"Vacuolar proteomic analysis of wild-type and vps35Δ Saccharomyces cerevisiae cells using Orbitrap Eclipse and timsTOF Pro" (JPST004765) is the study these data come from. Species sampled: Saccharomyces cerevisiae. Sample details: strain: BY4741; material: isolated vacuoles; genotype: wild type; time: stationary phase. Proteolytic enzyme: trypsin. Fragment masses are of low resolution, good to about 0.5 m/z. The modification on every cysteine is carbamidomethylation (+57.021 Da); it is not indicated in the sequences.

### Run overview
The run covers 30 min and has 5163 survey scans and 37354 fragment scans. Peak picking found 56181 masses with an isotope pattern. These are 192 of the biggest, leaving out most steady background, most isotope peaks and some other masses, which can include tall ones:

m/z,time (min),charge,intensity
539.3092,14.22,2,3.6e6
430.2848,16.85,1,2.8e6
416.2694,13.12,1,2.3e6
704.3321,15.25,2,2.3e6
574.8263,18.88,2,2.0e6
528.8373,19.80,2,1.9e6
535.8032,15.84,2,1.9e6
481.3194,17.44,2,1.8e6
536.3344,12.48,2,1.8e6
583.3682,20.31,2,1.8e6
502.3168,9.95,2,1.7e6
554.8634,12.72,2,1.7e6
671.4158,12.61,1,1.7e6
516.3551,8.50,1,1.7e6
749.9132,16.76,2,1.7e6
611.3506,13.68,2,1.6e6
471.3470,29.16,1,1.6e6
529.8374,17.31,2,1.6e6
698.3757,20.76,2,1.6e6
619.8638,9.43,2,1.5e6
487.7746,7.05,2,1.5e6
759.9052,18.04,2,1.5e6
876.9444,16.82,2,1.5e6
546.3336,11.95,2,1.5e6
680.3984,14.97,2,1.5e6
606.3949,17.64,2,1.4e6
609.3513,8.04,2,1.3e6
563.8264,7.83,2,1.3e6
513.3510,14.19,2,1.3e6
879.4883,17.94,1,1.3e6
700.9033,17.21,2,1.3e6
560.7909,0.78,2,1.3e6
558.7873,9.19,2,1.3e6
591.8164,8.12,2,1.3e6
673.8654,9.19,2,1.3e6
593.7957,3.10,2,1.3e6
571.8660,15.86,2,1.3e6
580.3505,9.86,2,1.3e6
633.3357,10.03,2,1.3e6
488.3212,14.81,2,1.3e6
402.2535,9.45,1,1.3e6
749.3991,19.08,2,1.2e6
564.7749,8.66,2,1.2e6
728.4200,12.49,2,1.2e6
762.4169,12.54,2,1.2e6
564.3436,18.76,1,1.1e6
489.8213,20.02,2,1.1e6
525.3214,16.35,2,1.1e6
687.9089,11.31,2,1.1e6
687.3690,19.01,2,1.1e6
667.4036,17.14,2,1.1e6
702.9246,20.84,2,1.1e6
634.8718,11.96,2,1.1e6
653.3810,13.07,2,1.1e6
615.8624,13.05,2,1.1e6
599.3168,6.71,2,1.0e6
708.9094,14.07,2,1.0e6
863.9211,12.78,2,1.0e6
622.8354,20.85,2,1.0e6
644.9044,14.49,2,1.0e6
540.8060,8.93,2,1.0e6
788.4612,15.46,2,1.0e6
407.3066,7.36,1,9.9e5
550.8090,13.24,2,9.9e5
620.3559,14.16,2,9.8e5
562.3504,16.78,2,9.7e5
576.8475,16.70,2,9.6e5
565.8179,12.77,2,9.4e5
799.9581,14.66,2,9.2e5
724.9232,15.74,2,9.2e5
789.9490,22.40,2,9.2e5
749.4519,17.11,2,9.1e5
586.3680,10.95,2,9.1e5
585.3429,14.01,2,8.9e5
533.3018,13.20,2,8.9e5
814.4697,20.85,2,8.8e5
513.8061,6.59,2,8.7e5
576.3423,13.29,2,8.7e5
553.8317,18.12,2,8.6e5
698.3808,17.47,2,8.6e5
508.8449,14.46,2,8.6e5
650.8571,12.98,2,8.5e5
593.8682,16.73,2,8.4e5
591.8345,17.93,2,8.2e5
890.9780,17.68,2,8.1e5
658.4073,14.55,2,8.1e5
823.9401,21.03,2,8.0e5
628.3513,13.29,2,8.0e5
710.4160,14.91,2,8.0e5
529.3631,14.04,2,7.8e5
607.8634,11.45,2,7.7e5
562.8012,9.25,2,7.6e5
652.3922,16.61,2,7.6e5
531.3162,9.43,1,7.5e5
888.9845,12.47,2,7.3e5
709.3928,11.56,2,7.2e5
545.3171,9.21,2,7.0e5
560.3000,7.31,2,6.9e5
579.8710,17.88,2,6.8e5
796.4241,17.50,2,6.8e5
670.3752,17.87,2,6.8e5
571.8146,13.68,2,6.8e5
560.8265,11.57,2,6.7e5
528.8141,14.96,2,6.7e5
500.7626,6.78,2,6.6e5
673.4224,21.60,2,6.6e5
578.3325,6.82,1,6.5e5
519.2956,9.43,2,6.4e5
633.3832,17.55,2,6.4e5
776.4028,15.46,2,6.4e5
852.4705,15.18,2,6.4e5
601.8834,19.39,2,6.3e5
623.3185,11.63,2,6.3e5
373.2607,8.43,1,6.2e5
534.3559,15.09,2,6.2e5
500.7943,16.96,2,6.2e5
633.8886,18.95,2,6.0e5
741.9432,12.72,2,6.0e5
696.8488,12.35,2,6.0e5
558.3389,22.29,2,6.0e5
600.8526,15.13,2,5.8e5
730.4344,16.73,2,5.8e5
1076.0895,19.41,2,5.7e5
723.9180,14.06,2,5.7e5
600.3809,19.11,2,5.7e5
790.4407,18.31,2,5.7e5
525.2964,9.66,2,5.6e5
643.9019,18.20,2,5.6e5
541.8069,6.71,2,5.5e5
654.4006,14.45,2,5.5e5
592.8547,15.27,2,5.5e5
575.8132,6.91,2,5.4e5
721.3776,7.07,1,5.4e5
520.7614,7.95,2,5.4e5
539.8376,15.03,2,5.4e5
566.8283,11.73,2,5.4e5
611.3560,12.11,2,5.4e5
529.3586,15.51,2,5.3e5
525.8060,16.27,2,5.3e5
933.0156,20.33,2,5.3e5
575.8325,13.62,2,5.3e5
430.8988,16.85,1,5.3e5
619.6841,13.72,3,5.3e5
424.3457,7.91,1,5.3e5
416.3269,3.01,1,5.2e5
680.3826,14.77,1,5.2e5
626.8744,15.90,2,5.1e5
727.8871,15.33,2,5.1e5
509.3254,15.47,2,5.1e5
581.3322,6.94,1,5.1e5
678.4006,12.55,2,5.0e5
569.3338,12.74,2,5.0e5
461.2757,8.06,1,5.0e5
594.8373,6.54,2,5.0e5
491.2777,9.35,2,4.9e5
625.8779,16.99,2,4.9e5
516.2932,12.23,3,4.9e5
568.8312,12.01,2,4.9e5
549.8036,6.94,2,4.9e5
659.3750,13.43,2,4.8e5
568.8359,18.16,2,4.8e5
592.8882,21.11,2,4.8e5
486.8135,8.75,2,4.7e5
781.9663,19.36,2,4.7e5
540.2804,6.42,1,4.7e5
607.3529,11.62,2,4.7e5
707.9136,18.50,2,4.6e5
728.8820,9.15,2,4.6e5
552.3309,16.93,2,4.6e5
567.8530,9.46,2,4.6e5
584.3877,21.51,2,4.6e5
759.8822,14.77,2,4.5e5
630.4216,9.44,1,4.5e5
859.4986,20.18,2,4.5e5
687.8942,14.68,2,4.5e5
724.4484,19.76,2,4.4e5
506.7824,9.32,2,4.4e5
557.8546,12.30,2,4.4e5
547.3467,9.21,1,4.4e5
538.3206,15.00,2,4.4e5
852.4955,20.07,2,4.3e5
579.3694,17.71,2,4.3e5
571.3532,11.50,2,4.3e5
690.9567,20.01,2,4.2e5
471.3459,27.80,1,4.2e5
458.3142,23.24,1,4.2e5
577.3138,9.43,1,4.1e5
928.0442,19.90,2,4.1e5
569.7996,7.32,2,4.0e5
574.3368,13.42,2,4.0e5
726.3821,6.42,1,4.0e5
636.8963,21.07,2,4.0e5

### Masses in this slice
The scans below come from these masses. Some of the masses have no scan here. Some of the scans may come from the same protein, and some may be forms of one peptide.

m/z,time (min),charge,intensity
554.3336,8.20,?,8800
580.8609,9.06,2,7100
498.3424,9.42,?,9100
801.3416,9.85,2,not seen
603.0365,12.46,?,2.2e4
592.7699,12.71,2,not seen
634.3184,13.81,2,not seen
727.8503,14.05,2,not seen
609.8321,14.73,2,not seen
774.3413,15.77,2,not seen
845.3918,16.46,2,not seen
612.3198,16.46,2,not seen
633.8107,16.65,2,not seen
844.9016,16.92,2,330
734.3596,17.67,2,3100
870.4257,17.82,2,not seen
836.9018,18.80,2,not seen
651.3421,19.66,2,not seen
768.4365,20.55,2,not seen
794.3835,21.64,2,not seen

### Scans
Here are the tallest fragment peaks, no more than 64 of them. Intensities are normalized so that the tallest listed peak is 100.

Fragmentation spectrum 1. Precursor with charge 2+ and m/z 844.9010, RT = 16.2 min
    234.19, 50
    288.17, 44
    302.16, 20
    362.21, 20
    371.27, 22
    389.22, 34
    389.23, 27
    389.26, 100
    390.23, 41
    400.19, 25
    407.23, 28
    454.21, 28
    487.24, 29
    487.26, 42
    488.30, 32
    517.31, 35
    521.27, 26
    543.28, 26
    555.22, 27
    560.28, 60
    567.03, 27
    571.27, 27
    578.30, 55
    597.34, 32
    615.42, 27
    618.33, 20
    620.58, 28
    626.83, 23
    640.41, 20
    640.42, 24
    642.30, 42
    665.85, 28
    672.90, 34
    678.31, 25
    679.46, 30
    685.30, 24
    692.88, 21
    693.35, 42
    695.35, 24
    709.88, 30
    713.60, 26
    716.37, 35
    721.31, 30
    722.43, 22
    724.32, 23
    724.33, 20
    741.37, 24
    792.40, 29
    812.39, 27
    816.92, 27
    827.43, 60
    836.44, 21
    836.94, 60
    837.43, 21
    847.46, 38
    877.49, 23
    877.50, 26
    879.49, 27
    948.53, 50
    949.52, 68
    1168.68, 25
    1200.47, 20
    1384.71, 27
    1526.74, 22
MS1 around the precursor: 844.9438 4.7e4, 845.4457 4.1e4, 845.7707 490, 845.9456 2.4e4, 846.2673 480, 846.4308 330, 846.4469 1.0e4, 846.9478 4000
Potential peptides: {"FSATNGYAM[Oxidation]DLIGGGAK": 0.90}
Ion assignments:
- 389.26: y5
- 615.42: y7
- 877.50: y9
- 948.53: y10
- 1168.68: y12
- 642.30: y13++
- 407.23: b4
- 521.27: b5
- 578.30: b6
- 741.37: b7
- 812.39: b8
- 371.27: y5-H2O
- 597.34: y7-H2O
- 288.17: b3-H2O
- 560.28: b6-H2O
- 724.32: b7-NH3

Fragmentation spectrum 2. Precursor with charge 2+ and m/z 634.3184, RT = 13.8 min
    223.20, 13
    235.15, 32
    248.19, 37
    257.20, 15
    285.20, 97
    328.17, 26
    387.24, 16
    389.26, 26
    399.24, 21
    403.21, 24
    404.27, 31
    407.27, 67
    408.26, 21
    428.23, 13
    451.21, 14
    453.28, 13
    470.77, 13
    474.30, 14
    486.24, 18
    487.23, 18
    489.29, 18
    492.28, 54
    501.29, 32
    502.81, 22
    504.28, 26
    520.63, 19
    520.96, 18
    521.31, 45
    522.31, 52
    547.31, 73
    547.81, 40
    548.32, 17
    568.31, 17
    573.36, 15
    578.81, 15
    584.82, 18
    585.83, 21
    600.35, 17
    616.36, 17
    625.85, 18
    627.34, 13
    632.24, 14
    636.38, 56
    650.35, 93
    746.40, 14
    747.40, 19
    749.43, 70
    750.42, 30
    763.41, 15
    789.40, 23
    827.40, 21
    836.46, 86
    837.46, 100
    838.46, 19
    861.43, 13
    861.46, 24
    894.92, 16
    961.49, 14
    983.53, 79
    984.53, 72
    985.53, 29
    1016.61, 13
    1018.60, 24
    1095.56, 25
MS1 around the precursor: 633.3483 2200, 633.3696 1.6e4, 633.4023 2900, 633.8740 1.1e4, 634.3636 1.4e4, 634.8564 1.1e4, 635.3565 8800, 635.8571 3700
Potential peptides: {"VGQFSVENPYK": 0.99}
Ion assignments:
- 407.27: y3
- 521.31: y4
- 650.35: y5
- 749.43: y6
- 836.46: y7
- 983.53: y8
- 492.28: y8++
- 584.82: y10++
- 285.20: b3
- 747.40: b7
- 861.46: b8
- 389.26: y3-H2O
- 504.28: y4-NH3
- 501.29: b5-H2O
- 600.35: b6-H2O
- 257.20: a3
- 404.27: a4
- 408.26: y3 isotope
- 750.42: y6 isotope

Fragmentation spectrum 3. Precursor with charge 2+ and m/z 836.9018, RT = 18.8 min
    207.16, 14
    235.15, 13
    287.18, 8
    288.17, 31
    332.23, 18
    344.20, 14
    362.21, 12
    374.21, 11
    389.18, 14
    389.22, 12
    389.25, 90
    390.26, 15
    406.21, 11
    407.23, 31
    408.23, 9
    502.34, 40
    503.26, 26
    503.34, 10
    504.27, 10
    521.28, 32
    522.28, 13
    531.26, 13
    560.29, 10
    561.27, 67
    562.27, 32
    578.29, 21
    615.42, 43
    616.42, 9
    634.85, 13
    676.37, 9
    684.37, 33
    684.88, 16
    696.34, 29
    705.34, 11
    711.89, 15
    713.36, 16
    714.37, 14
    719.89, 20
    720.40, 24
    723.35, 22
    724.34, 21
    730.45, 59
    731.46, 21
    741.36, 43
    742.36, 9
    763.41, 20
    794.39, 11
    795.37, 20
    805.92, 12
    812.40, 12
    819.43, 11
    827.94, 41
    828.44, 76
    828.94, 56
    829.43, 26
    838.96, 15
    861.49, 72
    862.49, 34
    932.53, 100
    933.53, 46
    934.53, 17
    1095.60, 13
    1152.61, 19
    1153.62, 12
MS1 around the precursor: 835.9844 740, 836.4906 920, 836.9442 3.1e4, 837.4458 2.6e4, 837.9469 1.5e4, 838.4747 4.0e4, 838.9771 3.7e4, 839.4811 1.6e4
Against scan 1, the neutral mass is about 16.00 Da lighter. The peaks in common include that scan's b4, b5, b6, b7, b8, y5 and y7. Moved by the same mass: scan 1's y9 to 861.49, y10 to 932.53, y12 to 1152.61.
Potential peptides: {"FSATNGYAMDLIGGGAK": 0.99}
Ion assignments:
- 332.23: y4
- 389.25: y5
- 502.34: y6
- 615.42: y7
- 730.45: y8
- 861.49: y9
- 932.53: y10
- 1095.60: y11
- 1152.61: y12
- 684.37: y14++
- 719.89: y15++
- 763.41: y16++
- 235.15: b2
- 407.23: b4
- 521.28: b5
- 578.29: b6
- 741.36: b7
- 812.40: b8
- 288.17: b3-H2O
- 560.29: b6-H2O
- 561.27: b6-NH3
- 723.35: b7-H2O
- 794.39: b8-H2O
- 795.37: b8-NH3
- 207.16: a2
- 713.36: a7
- 827.94: precursor-H2O++
- 390.26: y5 isotope
- 408.23: b4 isotope
- 522.28: b5 isotope
- 562.27: b6-NH3 isotope
- 616.42: y7 isotope
- 731.46: y8 isotope
- 742.36: b7 isotope
- 862.49: y9 isotope
- 933.53: y10 isotope
- 1153.62: y12 isotope

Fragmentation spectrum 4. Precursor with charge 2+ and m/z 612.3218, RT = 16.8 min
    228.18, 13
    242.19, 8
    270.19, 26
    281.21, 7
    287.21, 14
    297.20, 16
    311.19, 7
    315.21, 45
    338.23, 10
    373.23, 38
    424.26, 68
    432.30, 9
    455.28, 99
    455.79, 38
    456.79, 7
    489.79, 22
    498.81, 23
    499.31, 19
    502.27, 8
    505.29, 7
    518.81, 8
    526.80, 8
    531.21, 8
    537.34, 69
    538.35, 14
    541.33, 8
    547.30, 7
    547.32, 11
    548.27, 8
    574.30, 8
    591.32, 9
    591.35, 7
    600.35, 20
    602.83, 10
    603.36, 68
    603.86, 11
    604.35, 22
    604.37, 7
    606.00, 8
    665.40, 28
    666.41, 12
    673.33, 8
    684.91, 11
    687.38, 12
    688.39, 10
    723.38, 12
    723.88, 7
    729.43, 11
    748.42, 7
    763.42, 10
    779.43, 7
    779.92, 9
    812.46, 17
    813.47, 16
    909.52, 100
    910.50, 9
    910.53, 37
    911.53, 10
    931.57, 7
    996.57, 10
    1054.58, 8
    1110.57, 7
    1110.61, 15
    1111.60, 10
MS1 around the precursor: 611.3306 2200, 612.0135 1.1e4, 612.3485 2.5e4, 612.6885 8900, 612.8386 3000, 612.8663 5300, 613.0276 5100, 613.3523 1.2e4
Potential peptides: {"LGGSPFQINYK": 0.99}
Ion assignments:
- 424.26: y3
- 537.34: y4
- 665.40: y5
- 812.46: y6
- 909.52: y7
- 455.28: y7++
- 996.57: y8
- 498.81: y8++
- 1110.61: y10
- 228.18: b3
- 315.21: b4
- 687.38: b7
- 297.20: b4-H2O
- 541.33: b6-H2O
- 287.21: a4
- 603.36: precursor-H2O++
- 538.35: y4 isotope
- 666.41: y5 isotope
- 910.50: y7 isotope
- 1111.60: y10 isotope

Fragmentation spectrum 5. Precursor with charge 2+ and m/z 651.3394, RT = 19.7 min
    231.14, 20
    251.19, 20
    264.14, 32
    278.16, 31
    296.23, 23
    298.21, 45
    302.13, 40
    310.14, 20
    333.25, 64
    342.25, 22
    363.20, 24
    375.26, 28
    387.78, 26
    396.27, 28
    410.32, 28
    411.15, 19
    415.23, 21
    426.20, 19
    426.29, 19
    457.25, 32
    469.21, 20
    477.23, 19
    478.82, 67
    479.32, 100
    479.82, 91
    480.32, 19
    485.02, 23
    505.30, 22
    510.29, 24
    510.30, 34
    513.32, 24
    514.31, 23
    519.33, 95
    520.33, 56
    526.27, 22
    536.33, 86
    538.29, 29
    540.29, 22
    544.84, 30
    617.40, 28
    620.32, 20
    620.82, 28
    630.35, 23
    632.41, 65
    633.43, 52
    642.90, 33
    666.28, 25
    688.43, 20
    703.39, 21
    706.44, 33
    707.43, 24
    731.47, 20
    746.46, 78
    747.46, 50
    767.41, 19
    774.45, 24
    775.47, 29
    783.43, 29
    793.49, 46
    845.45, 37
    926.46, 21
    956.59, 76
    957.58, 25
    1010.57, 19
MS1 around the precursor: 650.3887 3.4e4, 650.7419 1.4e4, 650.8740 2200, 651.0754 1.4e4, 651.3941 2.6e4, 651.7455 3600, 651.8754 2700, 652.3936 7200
Potential peptides: {"ETDPINLWVSK": 0.99}
Ion assignments:
- 333.25: y3
- 519.33: y4
- 632.41: y5
- 746.46: y6
- 956.59: y8
- 478.82: y8++
- 536.33: y9++
- 231.14: b2
- 783.43: b7
- 538.29: b5-H2O
- 415.23: a4
- 957.58: y8 isotope

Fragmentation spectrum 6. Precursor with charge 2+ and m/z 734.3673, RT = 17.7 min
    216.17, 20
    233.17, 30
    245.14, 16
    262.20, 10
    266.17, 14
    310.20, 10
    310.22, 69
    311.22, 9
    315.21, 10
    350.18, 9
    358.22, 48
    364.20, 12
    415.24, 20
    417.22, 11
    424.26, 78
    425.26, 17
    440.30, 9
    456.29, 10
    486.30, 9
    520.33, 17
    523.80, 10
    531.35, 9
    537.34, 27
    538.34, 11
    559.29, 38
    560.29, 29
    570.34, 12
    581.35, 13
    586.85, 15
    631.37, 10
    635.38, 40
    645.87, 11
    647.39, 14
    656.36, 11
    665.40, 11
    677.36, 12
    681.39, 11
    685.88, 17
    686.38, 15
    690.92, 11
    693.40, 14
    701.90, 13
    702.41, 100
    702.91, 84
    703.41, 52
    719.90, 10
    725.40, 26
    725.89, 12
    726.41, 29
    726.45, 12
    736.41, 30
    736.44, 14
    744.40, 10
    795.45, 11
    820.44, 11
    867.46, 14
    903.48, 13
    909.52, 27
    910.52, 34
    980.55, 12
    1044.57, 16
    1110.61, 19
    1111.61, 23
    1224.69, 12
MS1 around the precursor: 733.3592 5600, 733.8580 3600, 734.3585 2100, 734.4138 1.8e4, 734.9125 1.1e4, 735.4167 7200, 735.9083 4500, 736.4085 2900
Relative to scan 4, the neutral mass is about 244.09 Da heavier. Shared peaks include that scan's y3, y4, y5, y7 and y10. Shifted by that mass: that scan's b4 to 559.29 (b6 here).
Potential peptides: {"PM[Oxidation]LGGSPFQINYK": 0.99}
Ion assignments:
- 310.22: y2
- 424.26: y3
- 537.34: y4
- 665.40: y5
- 909.52: y7
- 1110.61: y10
- 685.88: y12++
- 245.14: b2
- 358.22: b3
- 415.24: b4
- 559.29: b6
- 656.36: b7
- 1044.57: b10
- 520.33: y4-NH3
- 647.39: y5-H2O
- 795.45: y6-NH3
- 903.48: a9
- 725.40: precursor-H2O++
- 425.26: y3 isotope
- 538.34: y4 isotope

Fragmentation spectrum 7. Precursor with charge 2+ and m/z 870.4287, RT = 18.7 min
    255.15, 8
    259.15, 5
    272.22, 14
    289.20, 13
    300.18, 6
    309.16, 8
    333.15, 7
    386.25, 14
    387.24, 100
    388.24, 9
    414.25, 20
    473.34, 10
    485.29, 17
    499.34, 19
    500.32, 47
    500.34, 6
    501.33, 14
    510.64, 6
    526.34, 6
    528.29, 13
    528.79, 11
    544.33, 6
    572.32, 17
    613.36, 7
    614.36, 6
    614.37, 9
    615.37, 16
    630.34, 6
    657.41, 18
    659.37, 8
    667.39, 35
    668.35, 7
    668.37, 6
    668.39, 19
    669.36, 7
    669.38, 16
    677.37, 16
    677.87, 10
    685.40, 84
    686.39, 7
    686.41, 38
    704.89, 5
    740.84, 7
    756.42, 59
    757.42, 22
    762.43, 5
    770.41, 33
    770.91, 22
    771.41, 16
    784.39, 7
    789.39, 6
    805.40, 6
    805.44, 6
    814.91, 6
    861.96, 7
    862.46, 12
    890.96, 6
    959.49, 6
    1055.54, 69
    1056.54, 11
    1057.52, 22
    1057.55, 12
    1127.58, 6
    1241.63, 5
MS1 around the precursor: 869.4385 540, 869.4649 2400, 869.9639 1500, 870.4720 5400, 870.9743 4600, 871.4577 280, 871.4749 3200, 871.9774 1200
Potential peptides: {"SIWINAPSDPCPLGGR": 0.99}
Ion assignments:
- 289.20: y3
- 499.34: y5
- 659.37: y6
- 756.42: y7
- 1055.54: y10
- 528.29: y10++
- 677.37: y13++
- 770.41: y14++
- 387.24: b3
- 500.32: b4
- 614.37: b5
- 685.40: b6
- 1241.63: b11
- 272.22: y3-NH3
- 667.39: b6-H2O
- 657.41: a6
- 388.24: b3 isotope
- 686.39: b6 isotope
- 757.42: y7 isotope
- 1056.54: y10 isotope

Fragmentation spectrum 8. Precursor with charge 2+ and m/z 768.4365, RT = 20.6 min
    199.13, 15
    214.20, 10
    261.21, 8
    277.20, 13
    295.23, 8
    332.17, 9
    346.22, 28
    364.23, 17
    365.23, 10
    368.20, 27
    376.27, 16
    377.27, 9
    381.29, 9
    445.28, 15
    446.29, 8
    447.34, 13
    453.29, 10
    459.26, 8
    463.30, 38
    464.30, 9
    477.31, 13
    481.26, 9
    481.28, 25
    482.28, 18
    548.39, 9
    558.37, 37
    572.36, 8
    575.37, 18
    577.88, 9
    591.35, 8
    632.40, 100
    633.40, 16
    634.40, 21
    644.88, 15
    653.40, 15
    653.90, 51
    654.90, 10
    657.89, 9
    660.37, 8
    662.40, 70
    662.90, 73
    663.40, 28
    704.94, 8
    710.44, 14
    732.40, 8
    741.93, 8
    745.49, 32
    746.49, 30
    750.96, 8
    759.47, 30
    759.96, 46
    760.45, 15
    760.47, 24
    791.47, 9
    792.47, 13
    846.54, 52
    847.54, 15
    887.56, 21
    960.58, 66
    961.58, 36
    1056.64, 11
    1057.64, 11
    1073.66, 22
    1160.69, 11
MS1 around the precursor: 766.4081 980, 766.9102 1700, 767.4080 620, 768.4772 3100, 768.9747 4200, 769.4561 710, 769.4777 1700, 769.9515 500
Potential peptides: {"VLYSLNTIGESVIK": 0.99}
Ion assignments:
- 446.29: y4
- 575.37: y5
- 632.40: y6
- 745.49: y7
- 846.54: y8
- 960.58: y9
- 1073.66: y10
- 1160.69: y11
- 376.27: b3
- 463.30: b4
- 791.47: b7
- 1056.64: y10-NH3
- 445.28: b4-H2O
- 558.37: b5-H2O
- 887.56: b8-NH3
- 548.39: a5
- 662.40: y12++ or a6
- 759.47: precursor-H2O++
- 464.30: b4 isotope
- 633.40: y6 isotope
- 847.54: y8 isotope

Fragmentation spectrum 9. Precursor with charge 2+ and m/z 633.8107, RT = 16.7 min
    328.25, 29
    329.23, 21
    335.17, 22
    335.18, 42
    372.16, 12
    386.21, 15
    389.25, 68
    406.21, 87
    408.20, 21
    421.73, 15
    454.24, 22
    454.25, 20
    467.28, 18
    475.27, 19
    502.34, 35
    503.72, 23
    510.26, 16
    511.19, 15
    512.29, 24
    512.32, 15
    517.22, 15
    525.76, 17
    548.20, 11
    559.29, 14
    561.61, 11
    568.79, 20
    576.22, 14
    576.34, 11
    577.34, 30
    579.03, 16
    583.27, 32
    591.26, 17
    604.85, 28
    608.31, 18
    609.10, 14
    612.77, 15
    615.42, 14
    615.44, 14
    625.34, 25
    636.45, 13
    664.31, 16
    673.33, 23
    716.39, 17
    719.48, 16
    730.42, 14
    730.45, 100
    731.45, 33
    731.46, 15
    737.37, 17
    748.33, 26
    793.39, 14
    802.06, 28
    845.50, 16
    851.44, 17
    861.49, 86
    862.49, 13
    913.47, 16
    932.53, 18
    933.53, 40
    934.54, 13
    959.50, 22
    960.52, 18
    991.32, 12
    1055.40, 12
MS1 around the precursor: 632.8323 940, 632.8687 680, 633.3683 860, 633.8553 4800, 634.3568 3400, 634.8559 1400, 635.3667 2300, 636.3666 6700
Compared with scan 3, the neutral mass is about 406.18 Da lighter. The peaks in common include that scan's y5, y6, y7, y8, y9 and y10. Moved by the same mass: that scan's b7 to 335.18 (b3 here), b8 to 406.21 (b4 here).
Potential peptides: {"NGYAMDLIGGGAK": 0.99}
Ion assignments:
- 389.25: y5
- 502.34: y6
- 615.44: y7
- 730.45: y8
- 861.49: y9
- 932.53: y10
- 335.18: b3
- 406.21: b4
- 748.33: b7-NH3
- 731.45: y8 isotope
- 862.49: y9 isotope

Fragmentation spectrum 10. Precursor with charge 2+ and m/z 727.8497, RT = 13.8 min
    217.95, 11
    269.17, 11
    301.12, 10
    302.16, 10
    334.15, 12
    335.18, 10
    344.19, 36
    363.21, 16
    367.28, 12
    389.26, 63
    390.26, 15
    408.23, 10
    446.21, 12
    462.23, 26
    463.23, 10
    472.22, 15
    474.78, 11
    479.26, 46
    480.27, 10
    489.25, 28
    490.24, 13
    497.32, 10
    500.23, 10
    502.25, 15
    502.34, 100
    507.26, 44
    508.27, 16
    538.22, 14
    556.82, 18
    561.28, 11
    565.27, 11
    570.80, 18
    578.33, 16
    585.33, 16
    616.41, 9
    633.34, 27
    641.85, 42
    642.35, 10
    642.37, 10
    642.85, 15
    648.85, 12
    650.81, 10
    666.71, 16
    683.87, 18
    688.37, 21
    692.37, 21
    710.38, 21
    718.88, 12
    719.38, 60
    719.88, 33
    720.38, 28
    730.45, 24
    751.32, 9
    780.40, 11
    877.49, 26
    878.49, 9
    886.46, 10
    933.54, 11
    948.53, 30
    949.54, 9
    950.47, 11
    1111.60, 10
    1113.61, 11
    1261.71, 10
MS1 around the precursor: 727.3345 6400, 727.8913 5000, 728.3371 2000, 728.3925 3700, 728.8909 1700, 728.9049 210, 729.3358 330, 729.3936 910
Compared with scan 1, this peptide measures about 234.10 Da lighter. Shared peaks include that scan's y5, y9, y10 and y13++. Shifted by that mass: that scan's b6 to 344.19 (b4 here), b7 to 507.26 (b5 here), b8 to 578.33 (b6 here).
Potential peptides: {"ATNGYAM[Oxidation]DLIGGGAK": 0.99}
Ion assignments:
- 389.26: y5
- 502.34: y6
- 730.45: y8
- 877.49: y9
- 948.53: y10
- 474.78: y10++
- 1111.60: y11
- 641.85: y13++
- 692.37: y14++
- 344.19: b4
- 507.26: b5
- 578.33: b6
- 269.17: b3-H2O
- 489.25: b5-H2O
- 561.28: b6-NH3
- 479.26: a5
- 718.88: precursor-H2O++
- 390.26: y5 isotope
- 508.27: b5 isotope
- 878.49: y9 isotope
- 949.54: y10 isotope

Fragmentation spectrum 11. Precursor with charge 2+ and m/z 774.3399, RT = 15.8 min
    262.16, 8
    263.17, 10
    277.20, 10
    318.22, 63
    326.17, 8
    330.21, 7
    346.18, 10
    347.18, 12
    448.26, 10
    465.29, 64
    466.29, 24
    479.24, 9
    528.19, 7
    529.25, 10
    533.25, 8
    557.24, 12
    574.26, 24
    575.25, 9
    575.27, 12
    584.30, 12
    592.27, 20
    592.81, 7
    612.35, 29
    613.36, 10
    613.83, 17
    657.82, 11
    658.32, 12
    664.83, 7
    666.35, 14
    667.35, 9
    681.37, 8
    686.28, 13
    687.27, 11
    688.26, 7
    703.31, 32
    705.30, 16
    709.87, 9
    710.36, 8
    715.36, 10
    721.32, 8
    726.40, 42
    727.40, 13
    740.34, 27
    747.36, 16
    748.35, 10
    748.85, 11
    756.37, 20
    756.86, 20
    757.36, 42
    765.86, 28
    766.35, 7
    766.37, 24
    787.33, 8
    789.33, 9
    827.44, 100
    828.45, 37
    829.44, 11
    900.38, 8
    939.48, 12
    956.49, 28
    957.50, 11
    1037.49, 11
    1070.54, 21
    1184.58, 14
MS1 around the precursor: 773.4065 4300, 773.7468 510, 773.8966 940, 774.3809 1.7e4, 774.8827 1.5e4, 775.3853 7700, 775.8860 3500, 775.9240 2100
Potential peptides: {"ESFNNETNFFNGK": 0.99}
Ion assignments:
- 318.22: y3
- 465.29: y4
- 612.35: y5
- 726.40: y6
- 827.44: y7
- 956.49: y8
- 1070.54: y9
- 1184.58: y10
- 592.81: y10++
- 666.35: y11++
- 709.87: y12++
- 592.27: b5
- 721.32: b6
- 448.26: y4-NH3
- 939.48: y8-NH3
- 346.18: b3-H2O
- 574.26: b5-H2O
- 703.31: b6-H2O
- 466.29: y4 isotope
- 613.36: y5 isotope
- 727.40: y6 isotope
- 828.45: y7 isotope
- 957.50: y8 isotope

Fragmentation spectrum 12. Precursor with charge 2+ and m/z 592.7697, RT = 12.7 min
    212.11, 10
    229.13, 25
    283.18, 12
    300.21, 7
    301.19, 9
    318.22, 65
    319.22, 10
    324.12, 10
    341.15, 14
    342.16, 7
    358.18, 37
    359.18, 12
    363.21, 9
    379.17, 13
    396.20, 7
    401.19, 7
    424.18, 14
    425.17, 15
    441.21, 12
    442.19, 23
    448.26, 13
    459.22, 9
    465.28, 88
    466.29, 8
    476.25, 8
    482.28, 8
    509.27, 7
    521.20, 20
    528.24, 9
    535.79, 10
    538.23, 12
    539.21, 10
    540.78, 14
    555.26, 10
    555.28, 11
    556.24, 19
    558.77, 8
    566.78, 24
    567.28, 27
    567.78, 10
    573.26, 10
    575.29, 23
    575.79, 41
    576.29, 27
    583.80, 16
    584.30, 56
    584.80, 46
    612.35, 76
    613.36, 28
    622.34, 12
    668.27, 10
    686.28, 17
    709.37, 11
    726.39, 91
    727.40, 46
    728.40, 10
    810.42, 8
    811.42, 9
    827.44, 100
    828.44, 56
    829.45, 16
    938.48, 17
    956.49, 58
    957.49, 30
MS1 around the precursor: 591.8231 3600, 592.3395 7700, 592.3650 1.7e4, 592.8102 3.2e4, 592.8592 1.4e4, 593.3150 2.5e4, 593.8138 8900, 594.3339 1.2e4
Against scan 11, the neutral mass is about 363.14 Da lighter. The peaks in common include scan 11's y3, y4, y5, y6, y7 and y8. Moved by the same mass: that scan's b5 to 229.13 (b2 here), b6 to 358.18 (b3 here).
Potential peptides: {"NNETNFFNGK": 0.99}
Ion assignments:
- 318.22: y3
- 465.28: y4
- 612.35: y5
- 726.39: y6
- 827.44: y7
- 956.49: y8
- 535.79: y9++
- 229.13: b2
- 358.18: b3
- 459.22: b4
- 573.26: b5
- 300.21: y3-H2O
- 301.19: y3-NH3
- 448.26: y4-NH3
- 709.37: y6-NH3
- 810.42: y7-NH3
- 938.48: y8-H2O
- 212.11: b2-NH3
- 341.15: b3-NH3
- 441.21: b4-H2O
- 442.19: b4-NH3
- 555.28: b5-H2O
- 556.24: b5-NH3
- 583.80: precursor-H2O++
- 359.18: b3 isotope
- 466.29: y4 isotope
- 613.36: y5 isotope
- 727.40: y6 isotope
- 828.44: y7 isotope
- 957.49: y8 isotope

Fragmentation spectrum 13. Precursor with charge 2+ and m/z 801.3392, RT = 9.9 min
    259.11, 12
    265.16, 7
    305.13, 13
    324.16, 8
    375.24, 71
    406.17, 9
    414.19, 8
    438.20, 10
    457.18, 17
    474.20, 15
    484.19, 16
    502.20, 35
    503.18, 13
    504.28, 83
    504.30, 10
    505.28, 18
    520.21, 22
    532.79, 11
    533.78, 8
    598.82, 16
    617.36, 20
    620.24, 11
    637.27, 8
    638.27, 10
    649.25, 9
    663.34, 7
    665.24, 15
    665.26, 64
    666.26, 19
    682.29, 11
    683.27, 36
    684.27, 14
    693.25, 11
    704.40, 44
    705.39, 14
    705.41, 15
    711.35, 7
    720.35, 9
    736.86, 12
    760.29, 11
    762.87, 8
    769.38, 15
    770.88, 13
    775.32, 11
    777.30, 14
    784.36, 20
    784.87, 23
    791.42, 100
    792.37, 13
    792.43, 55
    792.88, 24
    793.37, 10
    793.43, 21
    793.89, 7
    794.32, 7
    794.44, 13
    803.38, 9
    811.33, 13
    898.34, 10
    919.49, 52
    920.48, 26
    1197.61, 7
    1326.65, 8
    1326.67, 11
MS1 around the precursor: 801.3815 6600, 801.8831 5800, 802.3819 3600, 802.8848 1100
Potential peptides: {"EM[Oxidation]ENYQSSIEAER": 0.99}
Ion assignments:
- 375.24: y3
- 504.28: y4
- 617.36: y5
- 704.40: y6
- 791.42: y7
- 919.49: y8
- 598.82: y10++
- 663.34: y11++
- 736.86: y12++
- 406.17: b3
- 520.21: b4
- 683.27: b5
- 811.33: b6
- 898.34: b7
- 259.11: b2-H2O
- 502.20: b4-H2O
- 665.26: b5-H2O
- 684.27: b5 isotope
- 705.39: y6 isotope
- 920.48: y8 isotope

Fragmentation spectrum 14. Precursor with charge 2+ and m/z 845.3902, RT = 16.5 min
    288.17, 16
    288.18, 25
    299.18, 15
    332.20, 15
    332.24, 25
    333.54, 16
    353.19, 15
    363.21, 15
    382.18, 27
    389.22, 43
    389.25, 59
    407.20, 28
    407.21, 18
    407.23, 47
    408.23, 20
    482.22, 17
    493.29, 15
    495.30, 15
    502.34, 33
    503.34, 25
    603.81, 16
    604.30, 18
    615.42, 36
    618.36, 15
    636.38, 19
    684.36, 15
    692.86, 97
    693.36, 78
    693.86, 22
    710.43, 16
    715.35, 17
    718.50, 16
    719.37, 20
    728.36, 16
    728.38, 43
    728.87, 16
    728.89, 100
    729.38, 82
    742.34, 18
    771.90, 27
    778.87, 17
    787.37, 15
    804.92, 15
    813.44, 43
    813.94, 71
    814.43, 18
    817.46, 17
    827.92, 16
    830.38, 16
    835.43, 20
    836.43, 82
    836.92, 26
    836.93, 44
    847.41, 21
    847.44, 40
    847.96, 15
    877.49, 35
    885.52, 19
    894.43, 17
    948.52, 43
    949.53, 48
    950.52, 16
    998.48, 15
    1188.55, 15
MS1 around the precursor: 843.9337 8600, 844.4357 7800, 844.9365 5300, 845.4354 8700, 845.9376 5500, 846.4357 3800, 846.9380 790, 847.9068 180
Compared with scan 1, this peptide measures about 0.98 Da heavier. Shared peaks include scan 1's b4, y5, y7, y9 and y10.
Potential peptides: {"FSATN[Deamidated]GYAM[Oxidation]DLIGGGAK": 0.90}
Ion assignments:
- 332.24: y4
- 389.25: y5
- 502.34: y6
- 615.42: y7
- 877.49: y9
- 948.52: y10
- 692.86: y14++
- 728.38: y15++
- 771.90: y16++
- 407.23: b4
- 742.34: b7
- 813.44: b8
- 1188.55: b11
- 288.18: b3-H2O
- 836.43: precursor-H2O++

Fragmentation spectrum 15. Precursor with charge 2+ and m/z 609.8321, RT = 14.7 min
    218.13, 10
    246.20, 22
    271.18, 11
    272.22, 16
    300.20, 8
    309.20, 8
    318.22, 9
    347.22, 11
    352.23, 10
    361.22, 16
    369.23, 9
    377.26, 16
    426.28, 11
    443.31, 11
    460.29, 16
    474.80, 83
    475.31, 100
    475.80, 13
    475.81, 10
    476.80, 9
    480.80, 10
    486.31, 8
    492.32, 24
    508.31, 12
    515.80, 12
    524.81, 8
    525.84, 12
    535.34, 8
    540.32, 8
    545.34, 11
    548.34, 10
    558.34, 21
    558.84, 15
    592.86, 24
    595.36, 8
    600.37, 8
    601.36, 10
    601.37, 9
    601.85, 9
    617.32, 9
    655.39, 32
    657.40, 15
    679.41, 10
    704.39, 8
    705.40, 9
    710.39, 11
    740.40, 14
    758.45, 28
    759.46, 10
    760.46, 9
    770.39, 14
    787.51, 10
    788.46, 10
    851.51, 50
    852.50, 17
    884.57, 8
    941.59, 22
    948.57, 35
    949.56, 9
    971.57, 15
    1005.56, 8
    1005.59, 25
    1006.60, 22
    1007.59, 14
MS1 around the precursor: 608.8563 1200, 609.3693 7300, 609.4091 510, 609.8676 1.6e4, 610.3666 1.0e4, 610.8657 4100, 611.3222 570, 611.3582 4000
Potential peptides: {"NVGPPVYM[Oxidation]VVK": 0.99}
Ion assignments:
- 246.20: y2
- 492.32: y4
- 655.39: y5
- 851.51: y7
- 426.28: y7++
- 948.57: y8
- 474.80: y8++
- 1005.59: y9
- 271.18: b3
- 710.39: b7-NH3
- 852.50: y7 isotope
- 949.56: y8 isotope

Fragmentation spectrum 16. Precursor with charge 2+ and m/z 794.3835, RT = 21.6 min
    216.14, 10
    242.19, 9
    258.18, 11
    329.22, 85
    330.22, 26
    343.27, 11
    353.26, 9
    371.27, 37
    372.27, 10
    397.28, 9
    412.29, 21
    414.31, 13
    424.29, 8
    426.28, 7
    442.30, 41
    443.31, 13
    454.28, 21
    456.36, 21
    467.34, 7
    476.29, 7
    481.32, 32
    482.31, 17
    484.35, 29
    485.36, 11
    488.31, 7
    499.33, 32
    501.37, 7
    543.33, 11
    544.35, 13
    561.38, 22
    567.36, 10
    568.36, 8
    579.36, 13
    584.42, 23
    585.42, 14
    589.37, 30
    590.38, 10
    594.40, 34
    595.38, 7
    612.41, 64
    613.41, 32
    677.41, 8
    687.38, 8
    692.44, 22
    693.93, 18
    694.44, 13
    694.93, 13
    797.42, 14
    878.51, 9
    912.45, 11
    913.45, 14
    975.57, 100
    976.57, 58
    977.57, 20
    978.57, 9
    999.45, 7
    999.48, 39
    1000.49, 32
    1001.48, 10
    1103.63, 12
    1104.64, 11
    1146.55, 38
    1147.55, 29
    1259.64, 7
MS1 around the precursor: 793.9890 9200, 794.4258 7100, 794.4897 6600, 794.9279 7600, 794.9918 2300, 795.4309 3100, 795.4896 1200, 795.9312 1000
Potential peptides: {"TNLLFSDDDILNAH": 0.99}
Ion assignments:
- 454.28: y4
- 567.36: y5
- 797.42: y7
- 912.45: y8
- 999.48: y9
- 1146.55: y10
- 1259.64: y11
- 216.14: b2
- 329.22: b3
- 442.30: b4
- 589.37: b5
- 424.29: b4-H2O
- 414.31: a4
- 561.38: a5
- 443.31: b4 isotope
- 590.38: b5 isotope
- 1000.49: y9 isotope
- 1147.55: y10 isotope

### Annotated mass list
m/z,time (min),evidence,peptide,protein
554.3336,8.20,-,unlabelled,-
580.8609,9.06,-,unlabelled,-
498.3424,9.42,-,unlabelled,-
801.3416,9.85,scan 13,EM[Oxidation]ENYQSSIEAER,HXT5
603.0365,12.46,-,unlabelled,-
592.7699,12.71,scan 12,NNETNFFNGK,NCR1
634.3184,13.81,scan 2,VGQFSVENPYK,NCR1
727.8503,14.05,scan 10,ATNGYAM[Oxidation]DLIGGGAK,NCR1
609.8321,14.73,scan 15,NVGPPVYM[Oxidation]VVK,NCR1
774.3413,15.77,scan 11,ESFNNETNFFNGK,NCR1
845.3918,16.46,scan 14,FSATN[Deamidated]GYAM[Oxidation]DLIGGGAK,NCR1
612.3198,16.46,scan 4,LGGSPFQINYK,NCR1
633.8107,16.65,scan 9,NGYAMDLIGGGAK,NCR1
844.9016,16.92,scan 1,FSATNGYAM[Oxidation]DLIGGGAK,NCR1
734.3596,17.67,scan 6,PM[Oxidation]LGGSPFQINYK,NCR1
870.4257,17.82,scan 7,SIWINAPSDPCPLGGR,NCR1
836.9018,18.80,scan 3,FSATNGYAMDLIGGGAK,NCR1
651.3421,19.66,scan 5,ETDPINLWVSK,NCR1
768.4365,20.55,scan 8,VLYSLNTIGESVIK,NCR1
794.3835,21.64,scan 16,TNLLFSDDDILNAH,NCR1

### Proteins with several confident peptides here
- Scans 1, 2, 3, 4, 5, 6, 7, 8, 9, 10, 11, 12, 14, 15 and 16: 13 peptides of NPC intracellular sterol transporter 1-related protein 1 (NCR1, Q12200). These scans cover residues 161-177, 191-203, 310-322, 330-340, 363-373, 490-503, 798-808, 915-930 and 1092-1105 of its 1170 residues.